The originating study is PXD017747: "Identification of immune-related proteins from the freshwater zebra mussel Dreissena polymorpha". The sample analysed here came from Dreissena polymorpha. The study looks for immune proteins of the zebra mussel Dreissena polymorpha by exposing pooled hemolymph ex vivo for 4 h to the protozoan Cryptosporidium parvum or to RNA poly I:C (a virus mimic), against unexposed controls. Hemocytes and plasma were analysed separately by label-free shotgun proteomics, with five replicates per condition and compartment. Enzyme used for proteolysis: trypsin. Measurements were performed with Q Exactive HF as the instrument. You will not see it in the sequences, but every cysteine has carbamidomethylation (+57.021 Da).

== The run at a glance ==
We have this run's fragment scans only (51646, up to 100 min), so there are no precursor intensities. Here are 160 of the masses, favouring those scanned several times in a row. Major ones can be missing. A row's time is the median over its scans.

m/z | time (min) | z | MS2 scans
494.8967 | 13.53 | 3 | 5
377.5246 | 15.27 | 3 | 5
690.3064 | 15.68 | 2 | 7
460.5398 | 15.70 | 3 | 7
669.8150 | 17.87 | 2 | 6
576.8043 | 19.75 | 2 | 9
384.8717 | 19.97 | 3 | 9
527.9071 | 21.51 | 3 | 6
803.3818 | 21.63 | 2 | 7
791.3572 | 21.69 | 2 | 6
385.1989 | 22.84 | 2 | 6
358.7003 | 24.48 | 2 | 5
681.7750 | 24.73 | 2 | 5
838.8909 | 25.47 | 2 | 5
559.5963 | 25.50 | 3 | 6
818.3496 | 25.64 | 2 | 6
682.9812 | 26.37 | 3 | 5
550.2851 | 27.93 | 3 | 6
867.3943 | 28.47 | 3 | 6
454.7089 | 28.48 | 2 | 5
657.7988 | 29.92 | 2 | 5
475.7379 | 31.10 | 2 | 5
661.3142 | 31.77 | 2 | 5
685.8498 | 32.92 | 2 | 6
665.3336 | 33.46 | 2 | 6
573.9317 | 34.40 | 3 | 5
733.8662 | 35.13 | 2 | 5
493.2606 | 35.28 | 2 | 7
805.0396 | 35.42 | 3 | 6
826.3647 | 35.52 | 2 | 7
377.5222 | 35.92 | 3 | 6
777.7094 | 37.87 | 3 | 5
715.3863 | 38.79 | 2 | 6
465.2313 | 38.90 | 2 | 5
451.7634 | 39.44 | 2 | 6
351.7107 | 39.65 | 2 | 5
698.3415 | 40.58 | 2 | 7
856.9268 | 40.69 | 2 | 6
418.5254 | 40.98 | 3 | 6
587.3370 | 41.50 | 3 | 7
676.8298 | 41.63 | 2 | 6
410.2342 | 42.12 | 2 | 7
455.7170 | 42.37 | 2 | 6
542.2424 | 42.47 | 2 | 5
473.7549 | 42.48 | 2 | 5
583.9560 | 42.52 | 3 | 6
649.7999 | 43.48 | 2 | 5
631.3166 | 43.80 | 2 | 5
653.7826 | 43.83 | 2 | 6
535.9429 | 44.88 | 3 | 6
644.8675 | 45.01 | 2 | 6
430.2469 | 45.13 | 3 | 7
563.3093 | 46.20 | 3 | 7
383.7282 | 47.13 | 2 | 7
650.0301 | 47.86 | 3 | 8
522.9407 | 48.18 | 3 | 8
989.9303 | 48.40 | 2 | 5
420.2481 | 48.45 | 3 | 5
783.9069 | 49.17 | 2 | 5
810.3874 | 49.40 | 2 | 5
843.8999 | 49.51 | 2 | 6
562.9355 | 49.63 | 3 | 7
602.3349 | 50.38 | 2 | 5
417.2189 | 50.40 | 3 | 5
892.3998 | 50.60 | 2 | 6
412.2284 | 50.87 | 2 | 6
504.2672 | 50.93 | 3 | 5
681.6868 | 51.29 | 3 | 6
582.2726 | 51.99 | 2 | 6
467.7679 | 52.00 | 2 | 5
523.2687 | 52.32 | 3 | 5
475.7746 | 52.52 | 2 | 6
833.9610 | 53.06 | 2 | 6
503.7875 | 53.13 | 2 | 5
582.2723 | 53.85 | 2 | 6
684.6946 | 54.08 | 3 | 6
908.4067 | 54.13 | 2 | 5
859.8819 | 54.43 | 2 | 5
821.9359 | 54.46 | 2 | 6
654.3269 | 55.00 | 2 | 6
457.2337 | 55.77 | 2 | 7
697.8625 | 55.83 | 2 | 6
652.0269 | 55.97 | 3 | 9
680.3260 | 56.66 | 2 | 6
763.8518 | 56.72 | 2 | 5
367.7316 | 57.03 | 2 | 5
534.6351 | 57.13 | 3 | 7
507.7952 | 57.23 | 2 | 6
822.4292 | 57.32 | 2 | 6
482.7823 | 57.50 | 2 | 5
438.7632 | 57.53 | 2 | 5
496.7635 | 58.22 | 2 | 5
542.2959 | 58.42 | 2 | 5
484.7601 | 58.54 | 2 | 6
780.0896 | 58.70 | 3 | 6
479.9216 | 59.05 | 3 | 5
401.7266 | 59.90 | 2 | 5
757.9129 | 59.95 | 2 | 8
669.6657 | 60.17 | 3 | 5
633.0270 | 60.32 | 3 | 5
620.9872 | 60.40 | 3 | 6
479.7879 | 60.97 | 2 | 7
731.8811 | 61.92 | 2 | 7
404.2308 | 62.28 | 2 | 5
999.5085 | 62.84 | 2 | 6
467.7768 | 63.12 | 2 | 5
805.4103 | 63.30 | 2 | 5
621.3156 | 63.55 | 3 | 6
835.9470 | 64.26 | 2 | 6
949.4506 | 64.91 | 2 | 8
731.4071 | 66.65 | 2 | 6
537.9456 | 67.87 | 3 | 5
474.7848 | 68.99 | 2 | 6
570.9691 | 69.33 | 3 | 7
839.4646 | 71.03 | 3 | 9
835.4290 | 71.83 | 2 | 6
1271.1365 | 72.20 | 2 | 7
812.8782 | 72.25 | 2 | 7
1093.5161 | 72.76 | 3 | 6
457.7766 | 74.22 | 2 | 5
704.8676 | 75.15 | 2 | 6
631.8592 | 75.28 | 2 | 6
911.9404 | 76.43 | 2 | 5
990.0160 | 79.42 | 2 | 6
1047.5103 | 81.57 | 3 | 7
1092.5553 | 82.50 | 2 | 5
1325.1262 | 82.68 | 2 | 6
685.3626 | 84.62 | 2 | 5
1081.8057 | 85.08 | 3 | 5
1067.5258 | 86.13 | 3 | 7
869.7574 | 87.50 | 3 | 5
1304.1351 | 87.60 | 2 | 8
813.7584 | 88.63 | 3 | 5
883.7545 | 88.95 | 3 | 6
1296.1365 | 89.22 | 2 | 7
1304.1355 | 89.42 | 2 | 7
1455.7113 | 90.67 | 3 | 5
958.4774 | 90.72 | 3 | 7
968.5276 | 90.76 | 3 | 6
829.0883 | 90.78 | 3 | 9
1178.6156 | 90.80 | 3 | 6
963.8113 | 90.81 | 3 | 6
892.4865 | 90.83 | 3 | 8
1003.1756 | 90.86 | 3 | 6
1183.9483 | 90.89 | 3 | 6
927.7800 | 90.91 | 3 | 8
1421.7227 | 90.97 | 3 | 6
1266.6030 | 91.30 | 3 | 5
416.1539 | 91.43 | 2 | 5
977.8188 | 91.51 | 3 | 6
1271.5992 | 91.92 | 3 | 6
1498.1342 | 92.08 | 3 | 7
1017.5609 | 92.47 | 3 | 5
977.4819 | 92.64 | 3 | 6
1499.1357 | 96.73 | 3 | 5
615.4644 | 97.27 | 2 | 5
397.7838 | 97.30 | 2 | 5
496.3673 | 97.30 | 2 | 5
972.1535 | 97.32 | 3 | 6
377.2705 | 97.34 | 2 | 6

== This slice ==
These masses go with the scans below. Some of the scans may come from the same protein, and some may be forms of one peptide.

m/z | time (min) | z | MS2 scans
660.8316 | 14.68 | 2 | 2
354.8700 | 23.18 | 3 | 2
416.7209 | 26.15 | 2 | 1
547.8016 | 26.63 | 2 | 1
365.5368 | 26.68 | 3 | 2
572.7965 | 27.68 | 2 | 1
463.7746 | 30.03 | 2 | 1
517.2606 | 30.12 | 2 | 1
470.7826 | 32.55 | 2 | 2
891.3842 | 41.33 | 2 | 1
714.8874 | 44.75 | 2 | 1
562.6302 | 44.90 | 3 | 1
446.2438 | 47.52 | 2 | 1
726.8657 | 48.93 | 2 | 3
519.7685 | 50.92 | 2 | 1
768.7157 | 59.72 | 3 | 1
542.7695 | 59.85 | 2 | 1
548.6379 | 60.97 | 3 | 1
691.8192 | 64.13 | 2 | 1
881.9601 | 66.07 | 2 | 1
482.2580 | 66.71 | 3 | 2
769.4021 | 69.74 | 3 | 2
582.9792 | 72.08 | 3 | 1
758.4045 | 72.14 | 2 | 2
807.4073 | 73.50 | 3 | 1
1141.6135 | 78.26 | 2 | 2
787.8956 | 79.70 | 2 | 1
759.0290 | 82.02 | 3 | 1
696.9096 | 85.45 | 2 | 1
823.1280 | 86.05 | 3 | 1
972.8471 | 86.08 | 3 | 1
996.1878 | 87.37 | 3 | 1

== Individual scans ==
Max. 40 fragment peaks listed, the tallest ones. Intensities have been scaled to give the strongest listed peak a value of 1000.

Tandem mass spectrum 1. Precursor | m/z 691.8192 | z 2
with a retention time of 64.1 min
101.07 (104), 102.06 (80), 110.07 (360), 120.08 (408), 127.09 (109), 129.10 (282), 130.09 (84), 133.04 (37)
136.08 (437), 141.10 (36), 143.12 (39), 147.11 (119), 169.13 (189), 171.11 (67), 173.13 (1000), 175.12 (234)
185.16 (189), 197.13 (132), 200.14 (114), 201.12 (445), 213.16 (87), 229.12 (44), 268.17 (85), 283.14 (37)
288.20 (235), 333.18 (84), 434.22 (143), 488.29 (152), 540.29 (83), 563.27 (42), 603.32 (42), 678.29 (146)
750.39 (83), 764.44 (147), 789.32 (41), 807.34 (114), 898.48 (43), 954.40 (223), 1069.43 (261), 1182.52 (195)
Possible identities:
1. SILDFEDETGEK (prob. 0.99)
Protein: Major vault protein (DPMN_006608, A0A9D4MVN2)
Ion assignments: 147.11 -> y1, 333.18 -> y3, 434.22 -> y4, 563.27 -> y5, 678.29 -> y6, 807.34 -> y7, 954.40 -> y8, 1069.43 -> y9, 1182.52 -> y10, 201.12 -> b2, 129.10 -> y1-H2O, 130.09 -> y1-NH3, 789.32 -> y7-H2O, 173.13 -> a2, 229.12 -> int LD, 102.06 -> E immonium, 120.08 -> F immonium

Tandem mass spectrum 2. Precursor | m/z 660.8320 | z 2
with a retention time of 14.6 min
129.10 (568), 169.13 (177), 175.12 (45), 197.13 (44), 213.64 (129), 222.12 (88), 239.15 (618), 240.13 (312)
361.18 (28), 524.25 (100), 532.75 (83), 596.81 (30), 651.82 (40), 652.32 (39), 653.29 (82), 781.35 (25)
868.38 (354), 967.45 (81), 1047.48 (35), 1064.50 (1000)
Possible identities:
1. QKPVSQEYGER (prob. 0.99)
Protein: Small monomeric GTPase (DPMN_128980, A0A9D4H4Y2)
Ion assignments: 175.12 -> y1, 361.18 -> y3, 524.25 -> y4, 653.29 -> y5, 781.35 -> y6, 868.38 -> y7, 967.45 -> y8, 1064.50 -> y9, 532.75 -> y9++, 596.81 -> y10++, 1047.48 -> y9-NH3, 239.15 -> b2-H2O, 240.13 -> b2-NH3, 651.82 -> precursor-H2O++, 652.32 -> precursor-NH3++, 169.13 -> int PV-CO, 197.13 -> int PV

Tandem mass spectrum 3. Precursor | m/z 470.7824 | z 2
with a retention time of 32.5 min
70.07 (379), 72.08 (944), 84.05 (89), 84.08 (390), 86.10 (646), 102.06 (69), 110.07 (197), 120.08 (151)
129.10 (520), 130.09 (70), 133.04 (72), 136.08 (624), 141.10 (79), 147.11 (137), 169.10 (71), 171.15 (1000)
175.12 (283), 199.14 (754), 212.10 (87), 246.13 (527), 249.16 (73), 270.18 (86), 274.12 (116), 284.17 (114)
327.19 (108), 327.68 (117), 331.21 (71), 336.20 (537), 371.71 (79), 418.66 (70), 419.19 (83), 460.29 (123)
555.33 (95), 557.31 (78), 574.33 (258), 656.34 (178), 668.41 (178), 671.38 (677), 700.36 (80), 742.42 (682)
Possible identities:
1. VVAPNTALR (prob. 0.99)
Protein: Major vault protein (DPMN_006608, A0A9D4MVN2)
Ion assignments: 175.12 -> y1, 460.29 -> y4, 574.33 -> y5, 671.38 -> y6, 336.20 -> y6++, 742.42 -> y7, 371.71 -> y7++, 199.14 -> b2, 270.18 -> b3, 557.31 -> y5-NH3, 327.19 -> y6-H2O++, 327.68 -> y6-NH3++, 171.15 -> a2, 141.10 -> int AP-CO, 169.10 -> int AP, 212.10 -> int PN, 70.07 -> P immonium, 72.08 -> V immonium, 86.10 -> L/I immonium

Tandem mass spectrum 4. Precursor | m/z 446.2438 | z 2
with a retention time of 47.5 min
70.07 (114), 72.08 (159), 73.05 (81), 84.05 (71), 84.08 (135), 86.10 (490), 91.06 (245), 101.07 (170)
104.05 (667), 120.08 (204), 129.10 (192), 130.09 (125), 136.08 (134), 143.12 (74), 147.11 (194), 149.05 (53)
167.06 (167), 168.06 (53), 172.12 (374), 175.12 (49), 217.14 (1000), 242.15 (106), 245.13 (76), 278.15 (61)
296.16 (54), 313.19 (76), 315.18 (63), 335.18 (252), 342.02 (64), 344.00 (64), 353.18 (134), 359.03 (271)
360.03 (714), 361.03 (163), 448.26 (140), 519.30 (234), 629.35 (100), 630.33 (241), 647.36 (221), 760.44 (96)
Possible identities:
1. MLQALGMK (prob. 0.99)
Protein: Major vault protein (DPMN_006608, A0A9D4MVN2)
Ion assignments: 147.11 -> y1, 278.15 -> y2, 335.18 -> y3, 448.26 -> y4, 519.30 -> y5, 647.36 -> y6, 760.44 -> y7, 245.13 -> b2, 129.10 -> y1-H2O, 130.09 -> y1-NH3, 630.33 -> y6-NH3, 217.14 -> a2, 242.15 -> int LQ, 313.19 -> int LQA, 84.05 -> Q-NH3 immonium, 84.08 -> K-NH3 immonium, 86.10 -> L/I immonium, 101.07 -> Q immonium, 104.05 -> M immonium

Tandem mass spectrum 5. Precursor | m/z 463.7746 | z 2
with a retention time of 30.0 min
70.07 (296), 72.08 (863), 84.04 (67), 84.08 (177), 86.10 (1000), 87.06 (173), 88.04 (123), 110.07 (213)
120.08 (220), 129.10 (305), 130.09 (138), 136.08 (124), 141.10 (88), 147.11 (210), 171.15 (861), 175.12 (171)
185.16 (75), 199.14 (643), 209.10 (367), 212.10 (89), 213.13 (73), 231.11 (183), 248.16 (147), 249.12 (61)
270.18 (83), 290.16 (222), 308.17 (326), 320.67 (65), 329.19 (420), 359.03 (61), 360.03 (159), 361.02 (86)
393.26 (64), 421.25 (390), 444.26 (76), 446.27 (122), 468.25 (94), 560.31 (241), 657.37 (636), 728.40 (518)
Possible identities:
1. VVAPNSALR (prob. 0.99)
Protein: a variant or close relative of Major vault protein (DPMN_006608, A0A9D4MVN2)
Ion assignments: 175.12 -> y1, 446.27 -> y4, 560.31 -> y5, 657.37 -> y6, 329.19 -> y6++, 728.40 -> y7, 199.14 -> b2, 270.18 -> b3, 320.67 -> y6-NH3++, 171.15 -> a2, 212.10 -> int PN, 70.07 -> P immonium, 72.08 -> V immonium, 86.10 -> L/I immonium, 87.06 -> N immonium

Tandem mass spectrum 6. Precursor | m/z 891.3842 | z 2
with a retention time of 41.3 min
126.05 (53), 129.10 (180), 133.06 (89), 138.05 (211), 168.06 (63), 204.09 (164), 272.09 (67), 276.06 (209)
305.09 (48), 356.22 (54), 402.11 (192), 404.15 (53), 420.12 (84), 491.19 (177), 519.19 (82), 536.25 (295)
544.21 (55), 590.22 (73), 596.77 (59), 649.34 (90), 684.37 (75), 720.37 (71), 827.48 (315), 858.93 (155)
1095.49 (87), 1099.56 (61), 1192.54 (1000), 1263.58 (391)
Possible identities:
1. DCSGVAPTCNAICASAK (prob. 0.99)
Protein: Uncharacterized protein (DPMN_080778, A0A9D3YV76)
Ion assignments: 536.25 -> y5, 649.34 -> y6, 720.37 -> y7, 1095.49 -> y10, 1192.54 -> y11, 596.77 -> y11++, 1263.58 -> y12, 276.06 -> b2, 420.12 -> b4, 519.19 -> b5, 590.22 -> b6, 129.10 -> y1-H2O, 402.11 -> b4-H2O, 491.19 -> a5, 305.09 -> int CSG, 544.21 -> int PTCNA

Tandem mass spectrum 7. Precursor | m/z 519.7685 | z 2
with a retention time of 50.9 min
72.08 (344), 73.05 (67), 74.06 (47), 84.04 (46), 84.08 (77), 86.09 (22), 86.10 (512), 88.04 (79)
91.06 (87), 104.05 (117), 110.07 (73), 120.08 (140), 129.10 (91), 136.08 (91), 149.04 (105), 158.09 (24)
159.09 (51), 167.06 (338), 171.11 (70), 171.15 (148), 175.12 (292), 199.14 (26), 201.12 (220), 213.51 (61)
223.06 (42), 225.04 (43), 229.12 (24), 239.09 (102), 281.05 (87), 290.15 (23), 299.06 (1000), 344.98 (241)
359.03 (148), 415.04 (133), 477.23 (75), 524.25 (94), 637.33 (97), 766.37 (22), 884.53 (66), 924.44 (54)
Possible identities: no confident match

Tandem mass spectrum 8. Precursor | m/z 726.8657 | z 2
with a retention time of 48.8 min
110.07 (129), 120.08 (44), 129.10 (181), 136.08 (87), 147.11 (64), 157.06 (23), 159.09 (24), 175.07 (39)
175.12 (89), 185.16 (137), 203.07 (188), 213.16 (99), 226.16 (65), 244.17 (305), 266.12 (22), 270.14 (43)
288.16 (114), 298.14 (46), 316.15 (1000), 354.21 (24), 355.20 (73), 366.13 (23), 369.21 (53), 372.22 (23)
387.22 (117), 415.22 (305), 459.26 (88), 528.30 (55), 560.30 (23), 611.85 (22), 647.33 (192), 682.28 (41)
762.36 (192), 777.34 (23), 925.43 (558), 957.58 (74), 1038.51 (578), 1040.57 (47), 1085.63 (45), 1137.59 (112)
Possible identities:
1. SDLVIYDSTSQPK (prob. 0.99)
Protein: Uncharacterized protein (DPMN_005315, A0A9D4MT08)
Ion assignments: 147.11 -> y1, 244.17 -> y2, 372.22 -> y3, 459.26 -> y4, 560.30 -> y5, 647.33 -> y6, 762.36 -> y7, 925.43 -> y8, 1038.51 -> y9, 1137.59 -> y10, 203.07 -> b2, 316.15 -> b3, 415.22 -> b4, 528.30 -> b5, 129.10 -> y1-H2O, 226.16 -> y2-H2O, 354.21 -> y3-H2O, 355.20 -> y3-NH3, 298.14 -> b3-H2O, 175.07 -> a2, 288.16 -> a3, 387.22 -> a4, 185.16 -> int LV-CO, 213.16 -> int LV, 366.13 -> int YDS, 136.08 -> Y immonium

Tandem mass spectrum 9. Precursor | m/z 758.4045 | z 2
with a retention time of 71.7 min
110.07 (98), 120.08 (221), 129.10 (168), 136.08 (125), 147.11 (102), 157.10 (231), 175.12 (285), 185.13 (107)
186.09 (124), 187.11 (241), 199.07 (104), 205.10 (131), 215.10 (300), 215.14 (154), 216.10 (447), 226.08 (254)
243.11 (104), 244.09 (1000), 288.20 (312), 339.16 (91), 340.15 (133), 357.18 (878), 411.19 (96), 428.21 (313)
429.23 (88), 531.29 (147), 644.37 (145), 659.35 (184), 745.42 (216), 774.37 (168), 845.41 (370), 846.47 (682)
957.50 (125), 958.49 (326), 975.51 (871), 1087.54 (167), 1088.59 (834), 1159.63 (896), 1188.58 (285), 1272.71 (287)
Possible identities:
1. NELALETTLNEIR (prob. 0.99)
Protein: Uncharacterized protein (DPMN_133661, A0A9D4FUR4)
Ion assignments: 175.12 -> y1, 288.20 -> y2, 531.29 -> y4, 644.37 -> y5, 745.42 -> y6, 846.47 -> y7, 975.51 -> y8, 1088.59 -> y9, 1159.63 -> y10, 1272.71 -> y11, 244.09 -> b2, 357.18 -> b3, 428.21 -> b4, 957.50 -> y8-H2O, 958.49 -> y8-NH3, 226.08 -> b2-H2O, 339.16 -> b3-H2O, 340.15 -> b3-NH3, 411.19 -> b4-NH3, 216.10 -> a2, 185.13 -> int LA, 215.14 -> int TL
Probable second peptide in the scan: DVITEIADNQEIR, 2+, precursor 758.38. Ions: 215.10 -> b2, 659.35 -> y5, 774.37 -> y6, 845.41 -> y7, 1087.54 -> y9, 1188.58 -> y10

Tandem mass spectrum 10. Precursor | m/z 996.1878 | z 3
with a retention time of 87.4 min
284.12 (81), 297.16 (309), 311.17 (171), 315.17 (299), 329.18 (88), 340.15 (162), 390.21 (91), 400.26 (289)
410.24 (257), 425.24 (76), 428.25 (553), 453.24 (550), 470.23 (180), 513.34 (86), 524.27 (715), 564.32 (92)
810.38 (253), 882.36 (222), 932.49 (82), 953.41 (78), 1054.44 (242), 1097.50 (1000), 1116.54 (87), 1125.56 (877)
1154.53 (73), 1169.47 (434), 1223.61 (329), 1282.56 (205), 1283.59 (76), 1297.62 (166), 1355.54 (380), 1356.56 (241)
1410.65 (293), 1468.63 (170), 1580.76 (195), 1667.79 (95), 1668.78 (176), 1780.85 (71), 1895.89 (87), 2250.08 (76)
Possible identities:
1. SAVGLIPVPGSIDLSGLKEEVDMDELFR (prob. 0.90)
Protein: phosphoenolpyruvate carboxykinase (GTP) (DPMN_174515, A0A9D4E797)
Ion assignments: 564.32 -> y4, 810.38 -> y6, 1282.56 -> y10, 1410.65 -> y11, 1580.76 -> y13, 1667.79 -> y14, 1780.85 -> y15, 1895.89 -> y16, 2250.08 -> y20, 1125.56 -> y20++, 1223.61 -> y22++, 315.17 -> b4, 428.25 -> b5, 1116.54 -> y20-H2O++, 297.16 -> b4-H2O, 410.24 -> b5-H2O, 400.26 -> a5, 470.23 -> int PGSID

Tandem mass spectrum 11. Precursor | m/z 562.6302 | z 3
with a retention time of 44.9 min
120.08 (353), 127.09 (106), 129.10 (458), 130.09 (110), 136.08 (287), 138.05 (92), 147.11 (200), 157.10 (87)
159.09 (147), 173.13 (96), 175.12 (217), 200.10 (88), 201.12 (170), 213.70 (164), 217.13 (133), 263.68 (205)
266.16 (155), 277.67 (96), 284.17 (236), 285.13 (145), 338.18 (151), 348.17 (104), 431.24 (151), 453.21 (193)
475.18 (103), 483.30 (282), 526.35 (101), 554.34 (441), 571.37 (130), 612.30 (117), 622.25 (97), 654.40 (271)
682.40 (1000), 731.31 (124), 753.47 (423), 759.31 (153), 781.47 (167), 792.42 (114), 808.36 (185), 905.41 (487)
Possible identities:
1. VRGAVAQVPFDDFHK (prob. 0.99)
Protein: Major vault protein (DPMN_006608, A0A9D4MVN2)
Ion assignments: 147.11 -> y1, 284.17 -> y2, 431.24 -> y3, 808.36 -> y6, 905.41 -> y7, 453.21 -> y7++, 483.30 -> b5, 554.34 -> b6, 277.67 -> b6++, 682.40 -> b7, 781.47 -> b8, 129.10 -> y1-H2O, 130.09 -> y1-NH3, 266.16 -> y2-H2O, 120.08 -> b2-NH3++, 526.35 -> a6, 654.40 -> a7, 753.47 -> a8, 200.10 -> int AQ, 285.13 -> int FH, 475.18 -> int PFDD, 622.25 -> int PFDDF, 759.31 -> int PFDDFH

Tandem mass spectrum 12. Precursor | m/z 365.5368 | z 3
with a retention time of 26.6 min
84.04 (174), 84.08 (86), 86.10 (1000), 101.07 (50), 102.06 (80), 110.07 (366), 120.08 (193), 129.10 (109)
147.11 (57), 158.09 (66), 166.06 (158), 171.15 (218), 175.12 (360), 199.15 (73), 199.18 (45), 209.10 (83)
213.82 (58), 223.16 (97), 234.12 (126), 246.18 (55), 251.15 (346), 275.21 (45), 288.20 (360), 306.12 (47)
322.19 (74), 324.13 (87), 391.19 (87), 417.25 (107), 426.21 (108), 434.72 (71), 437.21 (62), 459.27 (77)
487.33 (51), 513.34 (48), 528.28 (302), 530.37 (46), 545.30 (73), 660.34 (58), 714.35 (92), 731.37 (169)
Possible identities:
1. LLHADQEIR (prob. 0.99)
Protein: Major vault protein (DPMN_006608, A0A9D4MVN2)
Ion assignments: 175.12 -> y1, 288.20 -> y2, 417.25 -> y3, 545.30 -> y4, 660.34 -> y5, 731.37 -> y6, 434.72 -> y7++, 158.09 -> y1-NH3, 528.28 -> y4-NH3, 714.35 -> y6-NH3, 426.21 -> y7-NH3++, 199.18 -> a2, 209.10 -> int HA, 223.16 -> int LH-CO, 251.15 -> int LH, 322.19 -> int LHA, 324.13 -> int HAD, 437.21 -> int LHAD, 84.04 -> E-H2O immonium, 86.10 -> L/I immonium, 101.07 -> Q immonium, 102.06 -> E immonium, 110.07 -> H immonium

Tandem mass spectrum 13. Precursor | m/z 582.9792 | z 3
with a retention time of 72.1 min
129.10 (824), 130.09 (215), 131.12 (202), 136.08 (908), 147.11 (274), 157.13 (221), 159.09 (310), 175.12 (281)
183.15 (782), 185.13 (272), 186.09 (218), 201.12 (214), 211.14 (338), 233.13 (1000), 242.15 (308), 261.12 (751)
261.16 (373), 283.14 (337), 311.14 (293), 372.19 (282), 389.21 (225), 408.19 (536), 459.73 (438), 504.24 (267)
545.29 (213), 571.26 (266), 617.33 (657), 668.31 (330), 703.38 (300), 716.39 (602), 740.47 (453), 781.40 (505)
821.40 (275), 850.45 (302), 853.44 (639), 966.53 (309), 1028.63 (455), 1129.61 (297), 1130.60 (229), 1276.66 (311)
Possible identities:
1. IPPYFYIHVLDQNK (prob. 0.99)
Protein: a variant or close relative of Major vault protein (DPMN_006608, A0A9D4MVN2)
Ion assignments: 147.11 -> y1, 261.16 -> y2, 389.21 -> y3, 504.24 -> y4, 617.33 -> y5, 716.39 -> y6, 853.44 -> y7, 966.53 -> y8, 1129.61 -> y9, 1276.66 -> y10, 545.29 -> y13+++, 211.14 -> b2, 781.40 -> b6, 1130.60 -> b9, 129.10 -> y1-H2O, 130.09 -> y1-NH3, 372.19 -> y3-NH3, 183.15 -> a2, 233.13 -> int PY-CO, 261.12 -> int PY, 283.14 -> int YF-CO, 311.14 -> int YF, 408.19 -> int PYF, 571.26 -> int PYFY, 668.31 -> int PPYFY, 821.40 -> int PYFYIH, 136.08 -> Y immonium

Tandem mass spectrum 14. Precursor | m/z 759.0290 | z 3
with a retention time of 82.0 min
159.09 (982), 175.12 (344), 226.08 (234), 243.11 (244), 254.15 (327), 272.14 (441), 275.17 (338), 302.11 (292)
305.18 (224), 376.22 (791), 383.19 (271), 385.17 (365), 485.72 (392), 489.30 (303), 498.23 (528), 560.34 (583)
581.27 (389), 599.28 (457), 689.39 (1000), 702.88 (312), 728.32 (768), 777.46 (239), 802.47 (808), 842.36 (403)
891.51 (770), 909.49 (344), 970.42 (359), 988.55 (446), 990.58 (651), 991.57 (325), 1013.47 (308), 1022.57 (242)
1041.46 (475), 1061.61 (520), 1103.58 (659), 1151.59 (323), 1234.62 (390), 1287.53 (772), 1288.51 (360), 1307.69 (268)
Possible identities:
1. RDPETENQAMDWIEAITGAK (prob. 0.99)
Protein: Calponin-homology (CH) domain-containing protein (DPMN_044802, A0A9D4HZ24)
Ion assignments: 275.17 -> y3, 376.22 -> y4, 489.30 -> y5, 560.34 -> y6, 689.39 -> y7, 802.47 -> y8, 988.55 -> y9, 1103.58 -> y10, 1234.62 -> y11, 272.14 -> b2, 498.23 -> b4, 599.28 -> b5, 728.32 -> b6, 842.36 -> b7, 970.42 -> b8, 485.72 -> b8++, 1041.46 -> b9, 1287.53 -> b11, 581.27 -> b5-H2O, 1013.47 -> a9, 243.11 -> int NQ, 302.11 -> int DW, 159.09 -> W immonium

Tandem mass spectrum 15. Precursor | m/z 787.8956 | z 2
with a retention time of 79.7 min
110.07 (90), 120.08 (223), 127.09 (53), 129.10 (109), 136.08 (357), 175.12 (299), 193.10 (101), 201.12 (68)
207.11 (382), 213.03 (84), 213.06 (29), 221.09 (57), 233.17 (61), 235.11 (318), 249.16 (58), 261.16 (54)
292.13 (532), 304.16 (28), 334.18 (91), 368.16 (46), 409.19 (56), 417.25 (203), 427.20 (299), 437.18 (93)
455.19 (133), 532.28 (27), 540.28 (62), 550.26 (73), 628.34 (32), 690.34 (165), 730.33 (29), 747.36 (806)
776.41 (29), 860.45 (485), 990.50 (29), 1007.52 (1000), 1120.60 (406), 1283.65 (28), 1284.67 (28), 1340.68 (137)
Possible identities:
1. SFGYIFLGGTDLER (prob. 0.99)
Protein: C-type lectin domain-containing protein (DPMN_100964, A0A9D4LK73)
Ion assignments: 175.12 -> y1, 304.16 -> y2, 417.25 -> y3, 690.34 -> y6, 747.36 -> y7, 860.45 -> y8, 1007.52 -> y9, 1120.60 -> y10, 1340.68 -> y12, 235.11 -> b2, 292.13 -> b3, 455.19 -> b4, 730.33 -> y7-NH3, 990.50 -> y9-NH3, 437.18 -> b4-H2O, 550.26 -> b5-H2O, 207.11 -> a2, 427.20 -> a4, 193.10 -> int GY-CO, 221.09 -> int GY, 233.17 -> int IF-CO, 261.16 -> int IF, 334.18 -> int GYI, 120.08 -> F immonium, 136.08 -> Y immonium

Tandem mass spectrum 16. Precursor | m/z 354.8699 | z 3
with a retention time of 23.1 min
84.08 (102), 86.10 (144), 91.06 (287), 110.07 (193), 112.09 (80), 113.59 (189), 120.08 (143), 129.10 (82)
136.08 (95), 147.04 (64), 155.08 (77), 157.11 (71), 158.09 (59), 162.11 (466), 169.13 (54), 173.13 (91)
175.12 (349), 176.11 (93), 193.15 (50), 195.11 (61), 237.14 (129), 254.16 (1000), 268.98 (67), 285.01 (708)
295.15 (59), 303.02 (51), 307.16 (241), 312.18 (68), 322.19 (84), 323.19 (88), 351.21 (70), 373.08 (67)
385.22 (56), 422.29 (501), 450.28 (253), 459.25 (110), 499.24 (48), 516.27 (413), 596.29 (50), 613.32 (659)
Possible identities:
1. RPPVPGFHR (prob. 0.99)
Protein: Uncharacterized protein (DPMN_091589, A0A9D4R041)
Ion assignments: 175.12 -> y1, 312.18 -> y2, 459.25 -> y3, 516.27 -> y4, 613.32 -> y5, 307.16 -> y5++, 254.16 -> b2, 351.21 -> b3, 176.11 -> b3++, 450.28 -> b4, 157.11 -> y1-H2O, 158.09 -> y1-NH3, 295.15 -> y2-NH3, 499.24 -> y4-NH3, 596.29 -> y5-NH3, 237.14 -> b2-NH3, 422.29 -> a4, 155.08 -> int PG, 195.11 -> int PP, 110.07 -> H immonium, 112.09 -> R-NH3 immonium, 120.08 -> F immonium

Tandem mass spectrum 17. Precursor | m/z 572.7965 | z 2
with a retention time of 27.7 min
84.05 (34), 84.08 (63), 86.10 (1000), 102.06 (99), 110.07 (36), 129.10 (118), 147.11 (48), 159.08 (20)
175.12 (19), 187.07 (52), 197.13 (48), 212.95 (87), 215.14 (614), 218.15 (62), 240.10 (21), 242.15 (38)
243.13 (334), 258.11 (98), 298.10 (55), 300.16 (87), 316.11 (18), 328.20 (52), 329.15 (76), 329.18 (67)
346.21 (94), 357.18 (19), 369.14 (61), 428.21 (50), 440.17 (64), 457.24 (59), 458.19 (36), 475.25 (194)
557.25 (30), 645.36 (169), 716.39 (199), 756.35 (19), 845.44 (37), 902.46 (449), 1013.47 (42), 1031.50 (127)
Possible identities:
1. IEGEAAVEQAK (prob. 0.99)
Protein: Major vault protein (DPMN_006608, A0A9D4MVN2)
Ion assignments: 147.11 -> y1, 218.15 -> y2, 346.21 -> y3, 475.25 -> y4, 645.36 -> y6, 716.39 -> y7, 845.44 -> y8, 902.46 -> y9, 1031.50 -> y10, 243.13 -> b2, 300.16 -> b3, 129.10 -> y1-H2O, 328.20 -> y3-H2O, 329.18 -> y3-NH3, 457.24 -> y4-H2O, 215.14 -> a2, 159.08 -> int EG-CO, 187.07 -> int EG, 240.10 -> int EQ-H2O, 242.15 -> int AAV, 258.11 -> int EQ, 298.10 -> int EGE-H2O, 316.11 -> int EGE, 329.15 -> int EQA, 357.18 -> int VEQ, 428.21 -> int AVEQ, 84.05 -> E-H2O immonium, 84.08 -> K-NH3 immonium, 86.10 -> L/I immonium, 102.06 -> E immonium

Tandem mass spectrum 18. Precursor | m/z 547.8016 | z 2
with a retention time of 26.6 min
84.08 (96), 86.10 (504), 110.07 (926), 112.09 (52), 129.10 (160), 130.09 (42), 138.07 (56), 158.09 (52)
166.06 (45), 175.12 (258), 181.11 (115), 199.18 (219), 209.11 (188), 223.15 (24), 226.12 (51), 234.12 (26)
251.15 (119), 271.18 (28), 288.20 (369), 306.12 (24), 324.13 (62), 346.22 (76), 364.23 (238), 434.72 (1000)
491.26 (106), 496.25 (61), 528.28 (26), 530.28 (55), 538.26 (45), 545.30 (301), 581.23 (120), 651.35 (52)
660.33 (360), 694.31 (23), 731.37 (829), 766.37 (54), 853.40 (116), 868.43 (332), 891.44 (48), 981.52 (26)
Same neutral mass as scan 12, at another charge and at about the same time. Recurring here: that scan's y1, y2, y4, y5, y6 and y7++.
Possible identities:
1. LLHADQEIR (prob. 0.99)
Protein: Major vault protein (DPMN_006608, A0A9D4MVN2)
Ion assignments: 175.12 -> y1, 288.20 -> y2, 545.30 -> y4, 660.33 -> y5, 731.37 -> y6, 868.43 -> y7, 434.72 -> y7++, 491.26 -> y8++, 364.23 -> b3, 158.09 -> y1-NH3, 271.18 -> y2-NH3, 528.28 -> y4-NH3, 346.22 -> b3-H2O, 199.18 -> a2, 181.11 -> int HA-CO, 209.11 -> int HA, 223.15 -> int LH-CO, 251.15 -> int LH, 324.13 -> int HAD, 86.10 -> L/I immonium, 110.07 -> H immonium, 112.09 -> R-NH3 immonium

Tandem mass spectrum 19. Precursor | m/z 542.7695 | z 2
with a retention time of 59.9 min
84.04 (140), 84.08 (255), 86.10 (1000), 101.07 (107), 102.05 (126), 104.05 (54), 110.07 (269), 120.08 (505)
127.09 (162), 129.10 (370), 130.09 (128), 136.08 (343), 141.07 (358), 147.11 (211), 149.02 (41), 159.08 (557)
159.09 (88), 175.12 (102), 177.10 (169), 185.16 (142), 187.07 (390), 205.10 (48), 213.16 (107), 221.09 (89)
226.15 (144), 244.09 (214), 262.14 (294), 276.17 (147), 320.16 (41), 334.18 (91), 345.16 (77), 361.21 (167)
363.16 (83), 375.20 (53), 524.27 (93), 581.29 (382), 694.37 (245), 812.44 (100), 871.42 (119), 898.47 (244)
Possible identities:
1. GEGFLGYVDK (prob. 0.99)
Protein: Proteasome subunit beta (DPMN_066479, A0A9D3YU37)
Ion assignments: 147.11 -> y1, 262.14 -> y2, 361.21 -> y3, 524.27 -> y4, 581.29 -> y5, 694.37 -> y6, 898.47 -> y8, 187.07 -> b2, 244.09 -> b3, 129.10 -> y1-H2O, 130.09 -> y1-NH3, 159.08 -> a2, 177.10 -> int GF-CO, 205.10 -> int GF, 221.09 -> int GY, 320.16 -> int GYV, 334.18 -> int LGY, 375.20 -> int GFLG, 84.04 -> E-H2O immonium, 84.08 -> K-NH3 immonium, 86.10 -> L/I immonium, 102.05 -> E immonium, 120.08 -> F immonium, 136.08 -> Y immonium

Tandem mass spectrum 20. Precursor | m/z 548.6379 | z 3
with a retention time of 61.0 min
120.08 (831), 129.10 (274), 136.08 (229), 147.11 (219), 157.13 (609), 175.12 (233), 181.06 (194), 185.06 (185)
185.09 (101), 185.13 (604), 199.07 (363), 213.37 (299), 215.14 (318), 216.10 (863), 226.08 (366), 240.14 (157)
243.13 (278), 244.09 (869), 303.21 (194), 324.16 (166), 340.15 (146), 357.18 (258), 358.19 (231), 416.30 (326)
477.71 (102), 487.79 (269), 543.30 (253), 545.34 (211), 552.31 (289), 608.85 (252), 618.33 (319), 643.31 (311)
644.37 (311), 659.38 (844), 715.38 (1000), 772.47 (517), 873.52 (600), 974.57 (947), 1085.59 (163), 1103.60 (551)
Compared with scan 9, the neutral mass is about 128.10 Da heavier. The peaks in common include scan 9's b2 and b3. Moved by the same mass: that scan's y1 to 303.21 (y2 here), y2 to 416.30 (y3 here), y4 to 659.38 (y5 here), y5 to 772.47 (y6 here), y6 to 873.52 (y7 here).
Possible identities:
1. NELALETTLNEIRK (prob. 0.99)
Protein: Uncharacterized protein (DPMN_133661, A0A9D4FUR4)
Ion assignments: 147.11 -> y1, 303.21 -> y2, 416.30 -> y3, 545.34 -> y4, 659.38 -> y5, 772.47 -> y6, 873.52 -> y7, 974.57 -> y8, 487.79 -> y8++, 1103.60 -> y9, 552.31 -> y9++, 608.85 -> y10++, 644.37 -> y11++, 244.09 -> b2, 357.18 -> b3, 129.10 -> y1-H2O, 1085.59 -> y9-H2O, 543.30 -> y9-H2O++, 226.08 -> b2-H2O, 340.15 -> b3-NH3, 216.10 -> a2, 157.13 -> int LA-CO, 185.13 -> int LA, 215.14 -> int TL, 243.13 -> int EL

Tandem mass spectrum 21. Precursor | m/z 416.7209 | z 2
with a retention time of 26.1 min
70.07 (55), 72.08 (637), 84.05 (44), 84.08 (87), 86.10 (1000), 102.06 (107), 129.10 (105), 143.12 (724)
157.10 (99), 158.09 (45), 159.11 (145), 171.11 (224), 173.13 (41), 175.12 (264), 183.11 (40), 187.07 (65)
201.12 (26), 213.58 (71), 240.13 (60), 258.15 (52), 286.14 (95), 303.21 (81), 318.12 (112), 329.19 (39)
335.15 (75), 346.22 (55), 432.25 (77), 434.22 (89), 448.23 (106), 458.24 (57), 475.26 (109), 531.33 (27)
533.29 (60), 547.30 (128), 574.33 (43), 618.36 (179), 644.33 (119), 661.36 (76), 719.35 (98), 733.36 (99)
Possible identities:
1. VADVLCR (prob. 0.98)
Protein: Uncharacterized protein (DPMN_017101, A0A9D4S550)
Ion assignments: 175.12 -> y1, 335.15 -> y2, 448.23 -> y3, 547.30 -> y4, 733.36 -> y6, 171.11 -> b2, 286.14 -> b3, 158.09 -> y1-NH3, 318.12 -> y2-NH3, 143.12 -> a2, 258.15 -> a3, 187.07 -> int AD, 72.08 -> V immonium, 86.10 -> L/I immonium

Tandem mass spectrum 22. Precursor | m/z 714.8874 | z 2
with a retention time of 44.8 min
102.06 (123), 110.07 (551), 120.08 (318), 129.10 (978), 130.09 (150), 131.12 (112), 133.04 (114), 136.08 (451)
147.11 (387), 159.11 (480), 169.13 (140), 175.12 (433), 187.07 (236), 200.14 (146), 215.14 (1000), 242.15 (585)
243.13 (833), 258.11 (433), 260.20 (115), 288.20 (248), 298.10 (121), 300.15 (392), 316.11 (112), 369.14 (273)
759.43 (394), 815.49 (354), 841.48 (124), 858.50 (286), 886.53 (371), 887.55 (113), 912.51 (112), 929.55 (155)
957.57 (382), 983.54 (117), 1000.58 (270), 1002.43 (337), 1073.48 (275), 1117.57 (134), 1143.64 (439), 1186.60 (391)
Relative to scan 17, this peptide measures about 284.18 Da heavier. The peaks in common include scan 17's b2, b3 and y1. Shifted by that mass: that scan's y4 to 759.43 (y6 here), y7 to 1000.58 (y9 here).
Possible identities:
1. IEGEAAVEQAK[Carbamyl]LK (prob. 0.90)
Protein: Major vault protein (DPMN_006608, A0A9D4MVN2)
Ion assignments: 147.11 -> y1, 260.20 -> y2, 759.43 -> y6, 858.50 -> y7, 1000.58 -> y9, 243.13 -> b2, 300.15 -> b3, 129.10 -> y1-H2O, 130.09 -> y1-NH3, 841.48 -> y7-NH3, 912.51 -> y8-NH3, 215.14 -> a2, 242.15 -> int AAV, 258.11 -> int GEA, 298.10 -> int EGE-H2O, 316.11 -> int EGE, 102.06 -> E immonium

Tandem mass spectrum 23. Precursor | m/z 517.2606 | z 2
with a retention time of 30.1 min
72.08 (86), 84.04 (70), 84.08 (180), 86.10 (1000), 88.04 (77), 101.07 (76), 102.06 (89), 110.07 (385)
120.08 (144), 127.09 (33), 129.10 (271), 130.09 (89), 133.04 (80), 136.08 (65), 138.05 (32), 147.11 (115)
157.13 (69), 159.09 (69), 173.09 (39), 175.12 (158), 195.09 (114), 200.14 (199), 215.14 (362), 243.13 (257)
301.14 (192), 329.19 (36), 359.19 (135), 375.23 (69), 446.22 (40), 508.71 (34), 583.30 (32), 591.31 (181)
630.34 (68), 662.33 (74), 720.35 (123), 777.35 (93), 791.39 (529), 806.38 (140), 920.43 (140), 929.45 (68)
Possible identities:
1. IEAESELSR (prob. 0.99)
Protein: a variant or close relative of Major vault protein (DPMN_006608, A0A9D4MVN2)
Ion assignments: 175.12 -> y1, 375.23 -> y3, 591.31 -> y5, 720.35 -> y6, 791.39 -> y7, 920.43 -> y8, 243.13 -> b2, 215.14 -> a2, 84.04 -> E-H2O immonium, 86.10 -> L/I immonium, 102.06 -> E immonium

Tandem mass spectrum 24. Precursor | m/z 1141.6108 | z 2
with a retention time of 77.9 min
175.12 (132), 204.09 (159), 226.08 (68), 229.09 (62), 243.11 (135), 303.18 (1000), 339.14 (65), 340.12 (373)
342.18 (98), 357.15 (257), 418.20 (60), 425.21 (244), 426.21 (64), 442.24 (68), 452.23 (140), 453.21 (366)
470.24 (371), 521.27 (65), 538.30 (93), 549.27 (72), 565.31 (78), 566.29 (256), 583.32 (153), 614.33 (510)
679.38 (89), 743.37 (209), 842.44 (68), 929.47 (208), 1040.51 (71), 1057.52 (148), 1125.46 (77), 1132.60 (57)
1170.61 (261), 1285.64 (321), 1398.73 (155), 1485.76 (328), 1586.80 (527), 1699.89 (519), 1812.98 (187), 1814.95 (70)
Possible identities:
1. QNNLIITSIDIQSVEPVDQR (prob. 0.90)
Protein: Major vault protein (DPMN_006608, A0A9D4MVN2)
Ion assignments: 175.12 -> y1, 303.18 -> y2, 418.20 -> y3, 614.33 -> y5, 743.37 -> y6, 842.44 -> y7, 929.47 -> y8, 1057.52 -> y9, 1170.61 -> y10, 1285.64 -> y11, 1398.73 -> y12, 1485.76 -> y13, 1586.80 -> y14, 1699.89 -> y15, 1812.98 -> y16, 243.11 -> b2, 357.15 -> b3, 470.24 -> b4, 583.32 -> b5, 226.08 -> b2-NH3, 339.14 -> b3-H2O, 340.12 -> b3-NH3, 452.23 -> b4-H2O, 453.21 -> b4-NH3, 565.31 -> b5-H2O, 566.29 -> b5-NH3, 679.38 -> b6-NH3, 442.24 -> a4, 1132.60 -> precursor-H2O++, 229.09 -> int NN, 342.18 -> int NNL

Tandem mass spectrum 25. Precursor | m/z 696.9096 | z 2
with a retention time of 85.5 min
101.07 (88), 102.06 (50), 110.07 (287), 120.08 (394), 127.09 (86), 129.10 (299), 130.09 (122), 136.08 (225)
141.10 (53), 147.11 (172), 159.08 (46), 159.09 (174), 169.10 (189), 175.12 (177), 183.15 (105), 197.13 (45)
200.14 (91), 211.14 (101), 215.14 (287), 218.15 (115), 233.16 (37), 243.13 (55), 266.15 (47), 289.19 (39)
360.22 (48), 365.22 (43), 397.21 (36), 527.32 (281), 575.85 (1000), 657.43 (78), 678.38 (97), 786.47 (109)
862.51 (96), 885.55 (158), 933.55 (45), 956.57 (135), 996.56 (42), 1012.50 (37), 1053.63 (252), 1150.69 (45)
Possible identities:
1. ELPPAVEALLAAAK (prob. 0.99)
Protein: Major vault protein (DPMN_006608, A0A9D4MVN2)
Ion assignments: 147.11 -> y1, 218.15 -> y2, 289.19 -> y3, 360.22 -> y4, 657.43 -> y7, 786.47 -> y8, 885.55 -> y9, 956.57 -> y10, 1053.63 -> y11, 527.32 -> y11++, 1150.69 -> y12, 575.85 -> y12++, 243.13 -> b2, 129.10 -> y1-H2O, 130.09 -> y1-NH3, 200.14 -> y2-H2O, 102.06 -> a1, 215.14 -> a2, 141.10 -> int PA-CO, 169.10 -> int PA, 183.15 -> int LP-CO, 211.14 -> int LP, 266.15 -> int PPA, 365.22 -> int PPAV, 397.21 -> int PAVE

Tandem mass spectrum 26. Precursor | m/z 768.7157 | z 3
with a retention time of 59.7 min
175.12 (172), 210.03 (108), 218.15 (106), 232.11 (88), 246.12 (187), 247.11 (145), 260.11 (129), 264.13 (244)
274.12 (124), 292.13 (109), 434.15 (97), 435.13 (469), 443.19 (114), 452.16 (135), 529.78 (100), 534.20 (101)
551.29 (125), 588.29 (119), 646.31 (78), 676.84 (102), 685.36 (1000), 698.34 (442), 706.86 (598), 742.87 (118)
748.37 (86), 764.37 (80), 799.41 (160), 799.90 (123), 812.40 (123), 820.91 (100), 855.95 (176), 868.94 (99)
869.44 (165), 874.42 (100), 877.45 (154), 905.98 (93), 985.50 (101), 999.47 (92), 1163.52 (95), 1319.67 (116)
Possible identities:
1. QYCVILDPVDEK[Carbamyl]GRPQMGR (prob. 0.85)
2. something unlisted (prob. 0.15)
Protein: Major vault protein (DPMN_006608, A0A9D4MVN2)
Ion assignments: 175.12 -> y1, 246.12 -> y4++, 588.29 -> y5, 706.86 -> y12++, 764.37 -> y13++, 820.91 -> y14++, 877.45 -> y15++, 292.13 -> b2, 452.16 -> b3, 698.34 -> y12-NH3++, 812.40 -> y14-NH3++, 868.94 -> y15-NH3++, 274.12 -> b2-H2O, 434.15 -> b3-H2O, 435.13 -> b3-NH3, 534.20 -> b4-NH3, 874.42 -> b7-H2O, 264.13 -> a2, 232.11 -> int CV-CO, 260.11 -> int CV, 869.44 -> y15-NH3++ isotope

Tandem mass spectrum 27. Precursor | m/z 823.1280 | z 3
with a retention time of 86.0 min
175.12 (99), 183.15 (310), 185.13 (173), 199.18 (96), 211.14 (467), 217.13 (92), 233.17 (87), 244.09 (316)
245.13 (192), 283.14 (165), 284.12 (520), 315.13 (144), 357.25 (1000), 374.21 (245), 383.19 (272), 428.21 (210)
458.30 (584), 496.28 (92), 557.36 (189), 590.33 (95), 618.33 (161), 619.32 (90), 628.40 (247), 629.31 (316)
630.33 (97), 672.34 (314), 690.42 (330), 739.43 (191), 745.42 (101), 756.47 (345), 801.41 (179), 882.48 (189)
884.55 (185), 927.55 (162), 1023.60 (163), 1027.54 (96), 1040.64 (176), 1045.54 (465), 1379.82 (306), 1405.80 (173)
Possible identities:
1. LAQDPFPLYPGEVLK[Carbamyl]QAVTPLK (prob. 0.90)
Protein: Major vault protein (DPMN_006608, A0A9D4MVN2)
Ion assignments: 357.25 -> y3, 458.30 -> y4, 557.36 -> y5, 628.40 -> y6, 756.47 -> y7, 927.55 -> y8, 1040.64 -> y9, 185.13 -> b2, 428.21 -> b4, 672.34 -> b6, 882.48 -> b8, 1045.54 -> b9, 739.43 -> y7-NH3, 1405.80 -> y13-NH3, 1027.54 -> b9-H2O, 183.15 -> int PL-CO, 211.14 -> int PL, 217.13 -> int PF-CO, 244.09 -> int QD, 245.13 -> int PF, 284.12 -> int PGE, 315.13 -> int AQD, 374.21 -> int PLY, 383.19 -> int PGEV, 496.28 -> int PGEVL, 618.33 -> int PFPLY

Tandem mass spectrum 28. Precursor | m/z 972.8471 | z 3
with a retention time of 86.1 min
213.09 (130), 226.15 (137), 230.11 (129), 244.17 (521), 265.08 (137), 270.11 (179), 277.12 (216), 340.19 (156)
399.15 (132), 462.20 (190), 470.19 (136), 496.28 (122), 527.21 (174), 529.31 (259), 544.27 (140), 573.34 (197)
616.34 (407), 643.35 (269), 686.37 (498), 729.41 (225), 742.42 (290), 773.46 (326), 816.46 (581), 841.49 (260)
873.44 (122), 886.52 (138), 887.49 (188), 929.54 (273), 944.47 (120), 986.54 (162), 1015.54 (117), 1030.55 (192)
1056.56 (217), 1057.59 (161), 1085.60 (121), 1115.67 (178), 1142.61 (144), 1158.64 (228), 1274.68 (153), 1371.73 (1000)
Possible identities:
1. VVFGPELVMLGPDEQFTQLSISGGK[Carbamyl]PK (prob. 0.40)
2. something unlisted (prob. 0.60)
Protein: Major vault protein (DPMN_006608, A0A9D4MVN2), if the peptide is right
Ion assignments: 244.17 -> y2, 529.31 -> y5, 616.34 -> y6, 729.41 -> y7, 816.46 -> y8, 929.54 -> y9, 1057.59 -> y10, 1158.64 -> y11, 742.42 -> b7, 841.49 -> b8, 1085.60 -> b10, 1142.61 -> b11, 226.15 -> y2-H2O, 270.11 -> int GPD, 340.19 -> int PEL, 399.15 -> int GPDE, 470.19 -> int PDEQ

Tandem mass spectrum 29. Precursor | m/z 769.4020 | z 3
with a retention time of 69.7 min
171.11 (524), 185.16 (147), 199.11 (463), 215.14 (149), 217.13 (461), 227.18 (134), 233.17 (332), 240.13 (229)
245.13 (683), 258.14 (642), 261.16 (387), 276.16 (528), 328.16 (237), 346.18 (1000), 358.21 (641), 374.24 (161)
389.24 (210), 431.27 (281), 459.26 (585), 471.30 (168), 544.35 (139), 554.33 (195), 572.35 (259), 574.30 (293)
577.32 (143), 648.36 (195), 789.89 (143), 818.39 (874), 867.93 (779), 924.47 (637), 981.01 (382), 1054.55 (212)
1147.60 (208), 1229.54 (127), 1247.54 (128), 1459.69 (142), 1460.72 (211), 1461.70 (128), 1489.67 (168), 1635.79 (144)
Possible identities:
1. TPFLLVGTQSDLRDDASTIEK (prob. 0.99)
Protein: Small monomeric GTPase (DPMN_128980, A0A9D4H4Y2)
Ion assignments: 276.16 -> y2, 389.24 -> y3, 577.32 -> y5, 648.36 -> y6, 1147.60 -> y10, 574.30 -> y10++, 789.89 -> y14++, 1635.79 -> y15, 818.39 -> y15++, 867.93 -> y16++, 924.47 -> y17++, 981.01 -> y18++, 1054.55 -> y19++, 199.11 -> b2, 346.18 -> b3, 459.26 -> b4, 572.35 -> b5, 258.14 -> y2-H2O, 1459.69 -> y13-H2O, 328.16 -> b3-H2O, 554.33 -> b5-H2O, 171.11 -> a2, 431.27 -> a4, 544.35 -> a5, 215.14 -> int TI, 217.13 -> int PF-CO, 227.18 -> int LL, 233.17 -> int FL-CO, 245.13 -> int PF, 261.16 -> int FL, 358.21 -> int PFL, 374.24 -> int FLL, 471.30 -> int PFLL

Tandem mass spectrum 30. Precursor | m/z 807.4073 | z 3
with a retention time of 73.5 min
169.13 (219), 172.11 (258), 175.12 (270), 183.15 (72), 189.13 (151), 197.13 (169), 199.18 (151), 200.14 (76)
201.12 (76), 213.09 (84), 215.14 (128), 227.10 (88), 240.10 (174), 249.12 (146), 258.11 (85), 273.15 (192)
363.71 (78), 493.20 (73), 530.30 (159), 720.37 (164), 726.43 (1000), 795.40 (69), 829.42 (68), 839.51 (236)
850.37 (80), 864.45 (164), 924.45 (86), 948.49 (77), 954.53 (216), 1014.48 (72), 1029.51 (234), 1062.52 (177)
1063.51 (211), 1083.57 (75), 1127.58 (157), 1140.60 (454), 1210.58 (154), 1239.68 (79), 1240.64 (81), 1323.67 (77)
Possible identities:
1. ELKNYFEEQVGEDLPVNIQR (prob. 0.99)
Protein: phosphoenolpyruvate carboxykinase (GTP) (DPMN_174515, A0A9D4E797)
Ion assignments: 175.12 -> y1, 530.30 -> y4, 726.43 -> y6, 363.71 -> y6++, 839.51 -> y7, 954.53 -> y8, 1083.57 -> y9, 1140.60 -> y10, 1239.68 -> y11, 795.40 -> b6, 924.45 -> b7, 215.14 -> a2, 169.13 -> int PV-CO, 197.13 -> int PV, 240.10 -> int EQ-H2O, 258.11 -> int EQ

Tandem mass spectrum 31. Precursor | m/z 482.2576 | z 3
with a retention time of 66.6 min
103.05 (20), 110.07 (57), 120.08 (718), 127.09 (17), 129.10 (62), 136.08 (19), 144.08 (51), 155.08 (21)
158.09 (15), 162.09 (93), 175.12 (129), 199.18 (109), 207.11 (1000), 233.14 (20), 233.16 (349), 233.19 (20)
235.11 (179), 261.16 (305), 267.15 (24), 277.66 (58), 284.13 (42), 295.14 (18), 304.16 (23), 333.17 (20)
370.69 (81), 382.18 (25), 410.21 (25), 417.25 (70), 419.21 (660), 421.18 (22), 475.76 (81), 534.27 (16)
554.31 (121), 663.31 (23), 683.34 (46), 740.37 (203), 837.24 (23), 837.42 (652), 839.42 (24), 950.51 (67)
Possible identities:
1. SFFLLPGEHLER (prob. 0.99)
Protein: a variant or close relative of Major vault protein (DPMN_006608, A0A9D4MVN2)
Ion assignments: 175.12 -> y1, 304.16 -> y2, 417.25 -> y3, 554.31 -> y4, 277.66 -> y4++, 683.34 -> y5, 740.37 -> y6, 370.69 -> y6++, 837.42 -> y7, 419.21 -> y7++, 950.51 -> y8, 475.76 -> y8++, 235.11 -> b2, 382.18 -> b3, 158.09 -> y1-NH3, 333.17 -> y5-H2O++, 410.21 -> y7-H2O++, 207.11 -> a2, 127.09 -> int PG-CO, 155.08 -> int PG, 233.16 -> int FL-CO, 261.16 -> int FL, 267.15 -> int FF-CO, 284.13 -> int PGE, 295.14 -> int FF, 421.18 -> int PGEH, 534.27 -> int PGEHL, 110.07 -> H immonium, 120.08 -> F immonium

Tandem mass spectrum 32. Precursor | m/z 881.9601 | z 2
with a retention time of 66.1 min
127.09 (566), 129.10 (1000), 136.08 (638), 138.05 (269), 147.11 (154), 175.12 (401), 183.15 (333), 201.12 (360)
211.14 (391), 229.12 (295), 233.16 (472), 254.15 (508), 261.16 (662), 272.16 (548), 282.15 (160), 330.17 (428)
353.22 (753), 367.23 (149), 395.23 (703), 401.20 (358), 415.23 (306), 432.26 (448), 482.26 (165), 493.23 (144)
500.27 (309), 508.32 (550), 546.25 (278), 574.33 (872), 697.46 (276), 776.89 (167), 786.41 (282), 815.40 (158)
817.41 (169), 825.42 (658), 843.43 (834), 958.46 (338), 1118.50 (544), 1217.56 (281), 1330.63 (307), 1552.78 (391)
Possible identities:
1. IPPYYYIHVLDQNK (prob. 0.90)
Protein: Major vault protein (DPMN_006608, A0A9D4MVN2)
Ion assignments: 147.11 -> y1, 261.16 -> y2, 1552.78 -> y12, 776.89 -> y12++, 825.42 -> y13++, 211.14 -> b2, 129.10 -> y1-H2O, 183.15 -> a2, 136.08 -> Y immonium

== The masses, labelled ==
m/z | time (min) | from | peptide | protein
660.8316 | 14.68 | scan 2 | QKPVSQEYGER | Small monomeric GTPase (A0A9D4H4Y2)
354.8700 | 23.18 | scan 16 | RPPVPGFHR | Uncharacterized protein (A0A9D4R041)
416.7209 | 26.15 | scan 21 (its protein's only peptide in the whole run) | VADVLCR | Uncharacterized protein (A0A9D4S550) (rests on one peptide)
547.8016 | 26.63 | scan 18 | LLHADQEIR | Major vault protein (A0A9D4MVN2)
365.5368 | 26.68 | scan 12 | LLHADQEIR | Major vault protein (A0A9D4MVN2)
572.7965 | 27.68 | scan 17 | IEGEAAVEQAK | Major vault protein (A0A9D4MVN2)
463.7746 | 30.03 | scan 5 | VVAPNSALR | a variant or close relative of Major vault protein (A0A9D4MVN2)
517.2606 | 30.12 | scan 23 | IEAESELSR | a variant or close relative of Major vault protein (A0A9D4MVN2)
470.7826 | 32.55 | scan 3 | VVAPNTALR | Major vault protein (A0A9D4MVN2)
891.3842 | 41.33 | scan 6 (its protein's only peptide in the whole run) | DCSGVAPTCNAICASAK | Uncharacterized protein (A0A9D3YV76) (rests on one peptide)
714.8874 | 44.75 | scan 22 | IEGEAAVEQAK[Carbamyl]LK | Major vault protein (A0A9D4MVN2)
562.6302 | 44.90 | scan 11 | VRGAVAQVPFDDFHK | Major vault protein (A0A9D4MVN2)
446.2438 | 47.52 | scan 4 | MLQALGMK | Major vault protein (A0A9D4MVN2)
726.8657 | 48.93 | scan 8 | SDLVIYDSTSQPK | Uncharacterized protein (A0A9D4MT08)
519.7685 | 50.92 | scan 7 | unassigned | -
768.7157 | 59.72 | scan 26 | QYCVILDPVDEK[Carbamyl]GRPQMGR | Major vault protein (A0A9D4MVN2)
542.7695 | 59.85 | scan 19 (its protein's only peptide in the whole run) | GEGFLGYVDK | Proteasome subunit beta (A0A9D3YU37) (rests on one peptide)
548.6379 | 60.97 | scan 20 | NELALETTLNEIRK | Uncharacterized protein (A0A9D4FUR4)
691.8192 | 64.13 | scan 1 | SILDFEDETGEK | Major vault protein (A0A9D4MVN2)
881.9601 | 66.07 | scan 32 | IPPYYYIHVLDQNK | Major vault protein (A0A9D4MVN2)
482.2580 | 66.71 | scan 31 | SFFLLPGEHLER | a variant or close relative of Major vault protein (A0A9D4MVN2)
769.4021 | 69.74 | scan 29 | TPFLLVGTQSDLRDDASTIEK | Small monomeric GTPase (A0A9D4H4Y2)
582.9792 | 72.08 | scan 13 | IPPYFYIHVLDQNK | a variant or close relative of Major vault protein (A0A9D4MVN2)
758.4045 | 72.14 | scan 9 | NELALETTLNEIR | Uncharacterized protein (A0A9D4FUR4)
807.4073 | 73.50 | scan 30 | ELKNYFEEQVGEDLPVNIQR | phosphoenolpyruvate carboxykinase (GTP) (A0A9D4E797)
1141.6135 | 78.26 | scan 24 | QNNLIITSIDIQSVEPVDQR | Major vault protein (A0A9D4MVN2)
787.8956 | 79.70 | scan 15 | SFGYIFLGGTDLER | C-type lectin domain-containing protein (A0A9D4LK73)
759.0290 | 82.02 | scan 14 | RDPETENQAMDWIEAITGAK | Calponin-homology (CH) domain-containing protein (A0A9D4HZ24)
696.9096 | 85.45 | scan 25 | ELPPAVEALLAAAK | Major vault protein (A0A9D4MVN2)
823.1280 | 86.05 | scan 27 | LAQDPFPLYPGEVLK[Carbamyl]QAVTPLK | Major vault protein (A0A9D4MVN2)
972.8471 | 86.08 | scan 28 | VVFGPELVMLGPDEQFTQLSISGGK[Carbamyl]PK (only a guess) | Major vault protein (A0A9D4MVN2), if the peptide is right
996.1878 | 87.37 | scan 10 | SAVGLIPVPGSIDLSGLKEEVDMDELFR | phosphoenolpyruvate carboxykinase (GTP) (A0A9D4E797)

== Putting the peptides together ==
- Scans 1, 3, 4, 5, 11, 12, 13, 17, 18, 22, 23, 24, 25, 26, 27, 31 and 32: 16 peptides of Major vault protein (DPMN_006608, A0A9D4MVN2) or of its close relatives. Scan 28 may belong here too.
- Scans 2 and 29: 2 peptides of Small monomeric GTPase (DPMN_128980, A0A9D4H4Y2). These scans cover residues 202-222 and 228-238 of its 414 residues.
- Scans 9 and 20: 2 peptides of Uncharacterized protein (DPMN_133661, A0A9D4FUR4). These scans cover residues 44-57 of its 123 residues.
- Scans 10 and 30: 2 peptides of phosphoenolpyruvate carboxykinase (GTP) (DPMN_174515, A0A9D4E797). These scans cover residues 583-610 and 622-641 of its 654 residues.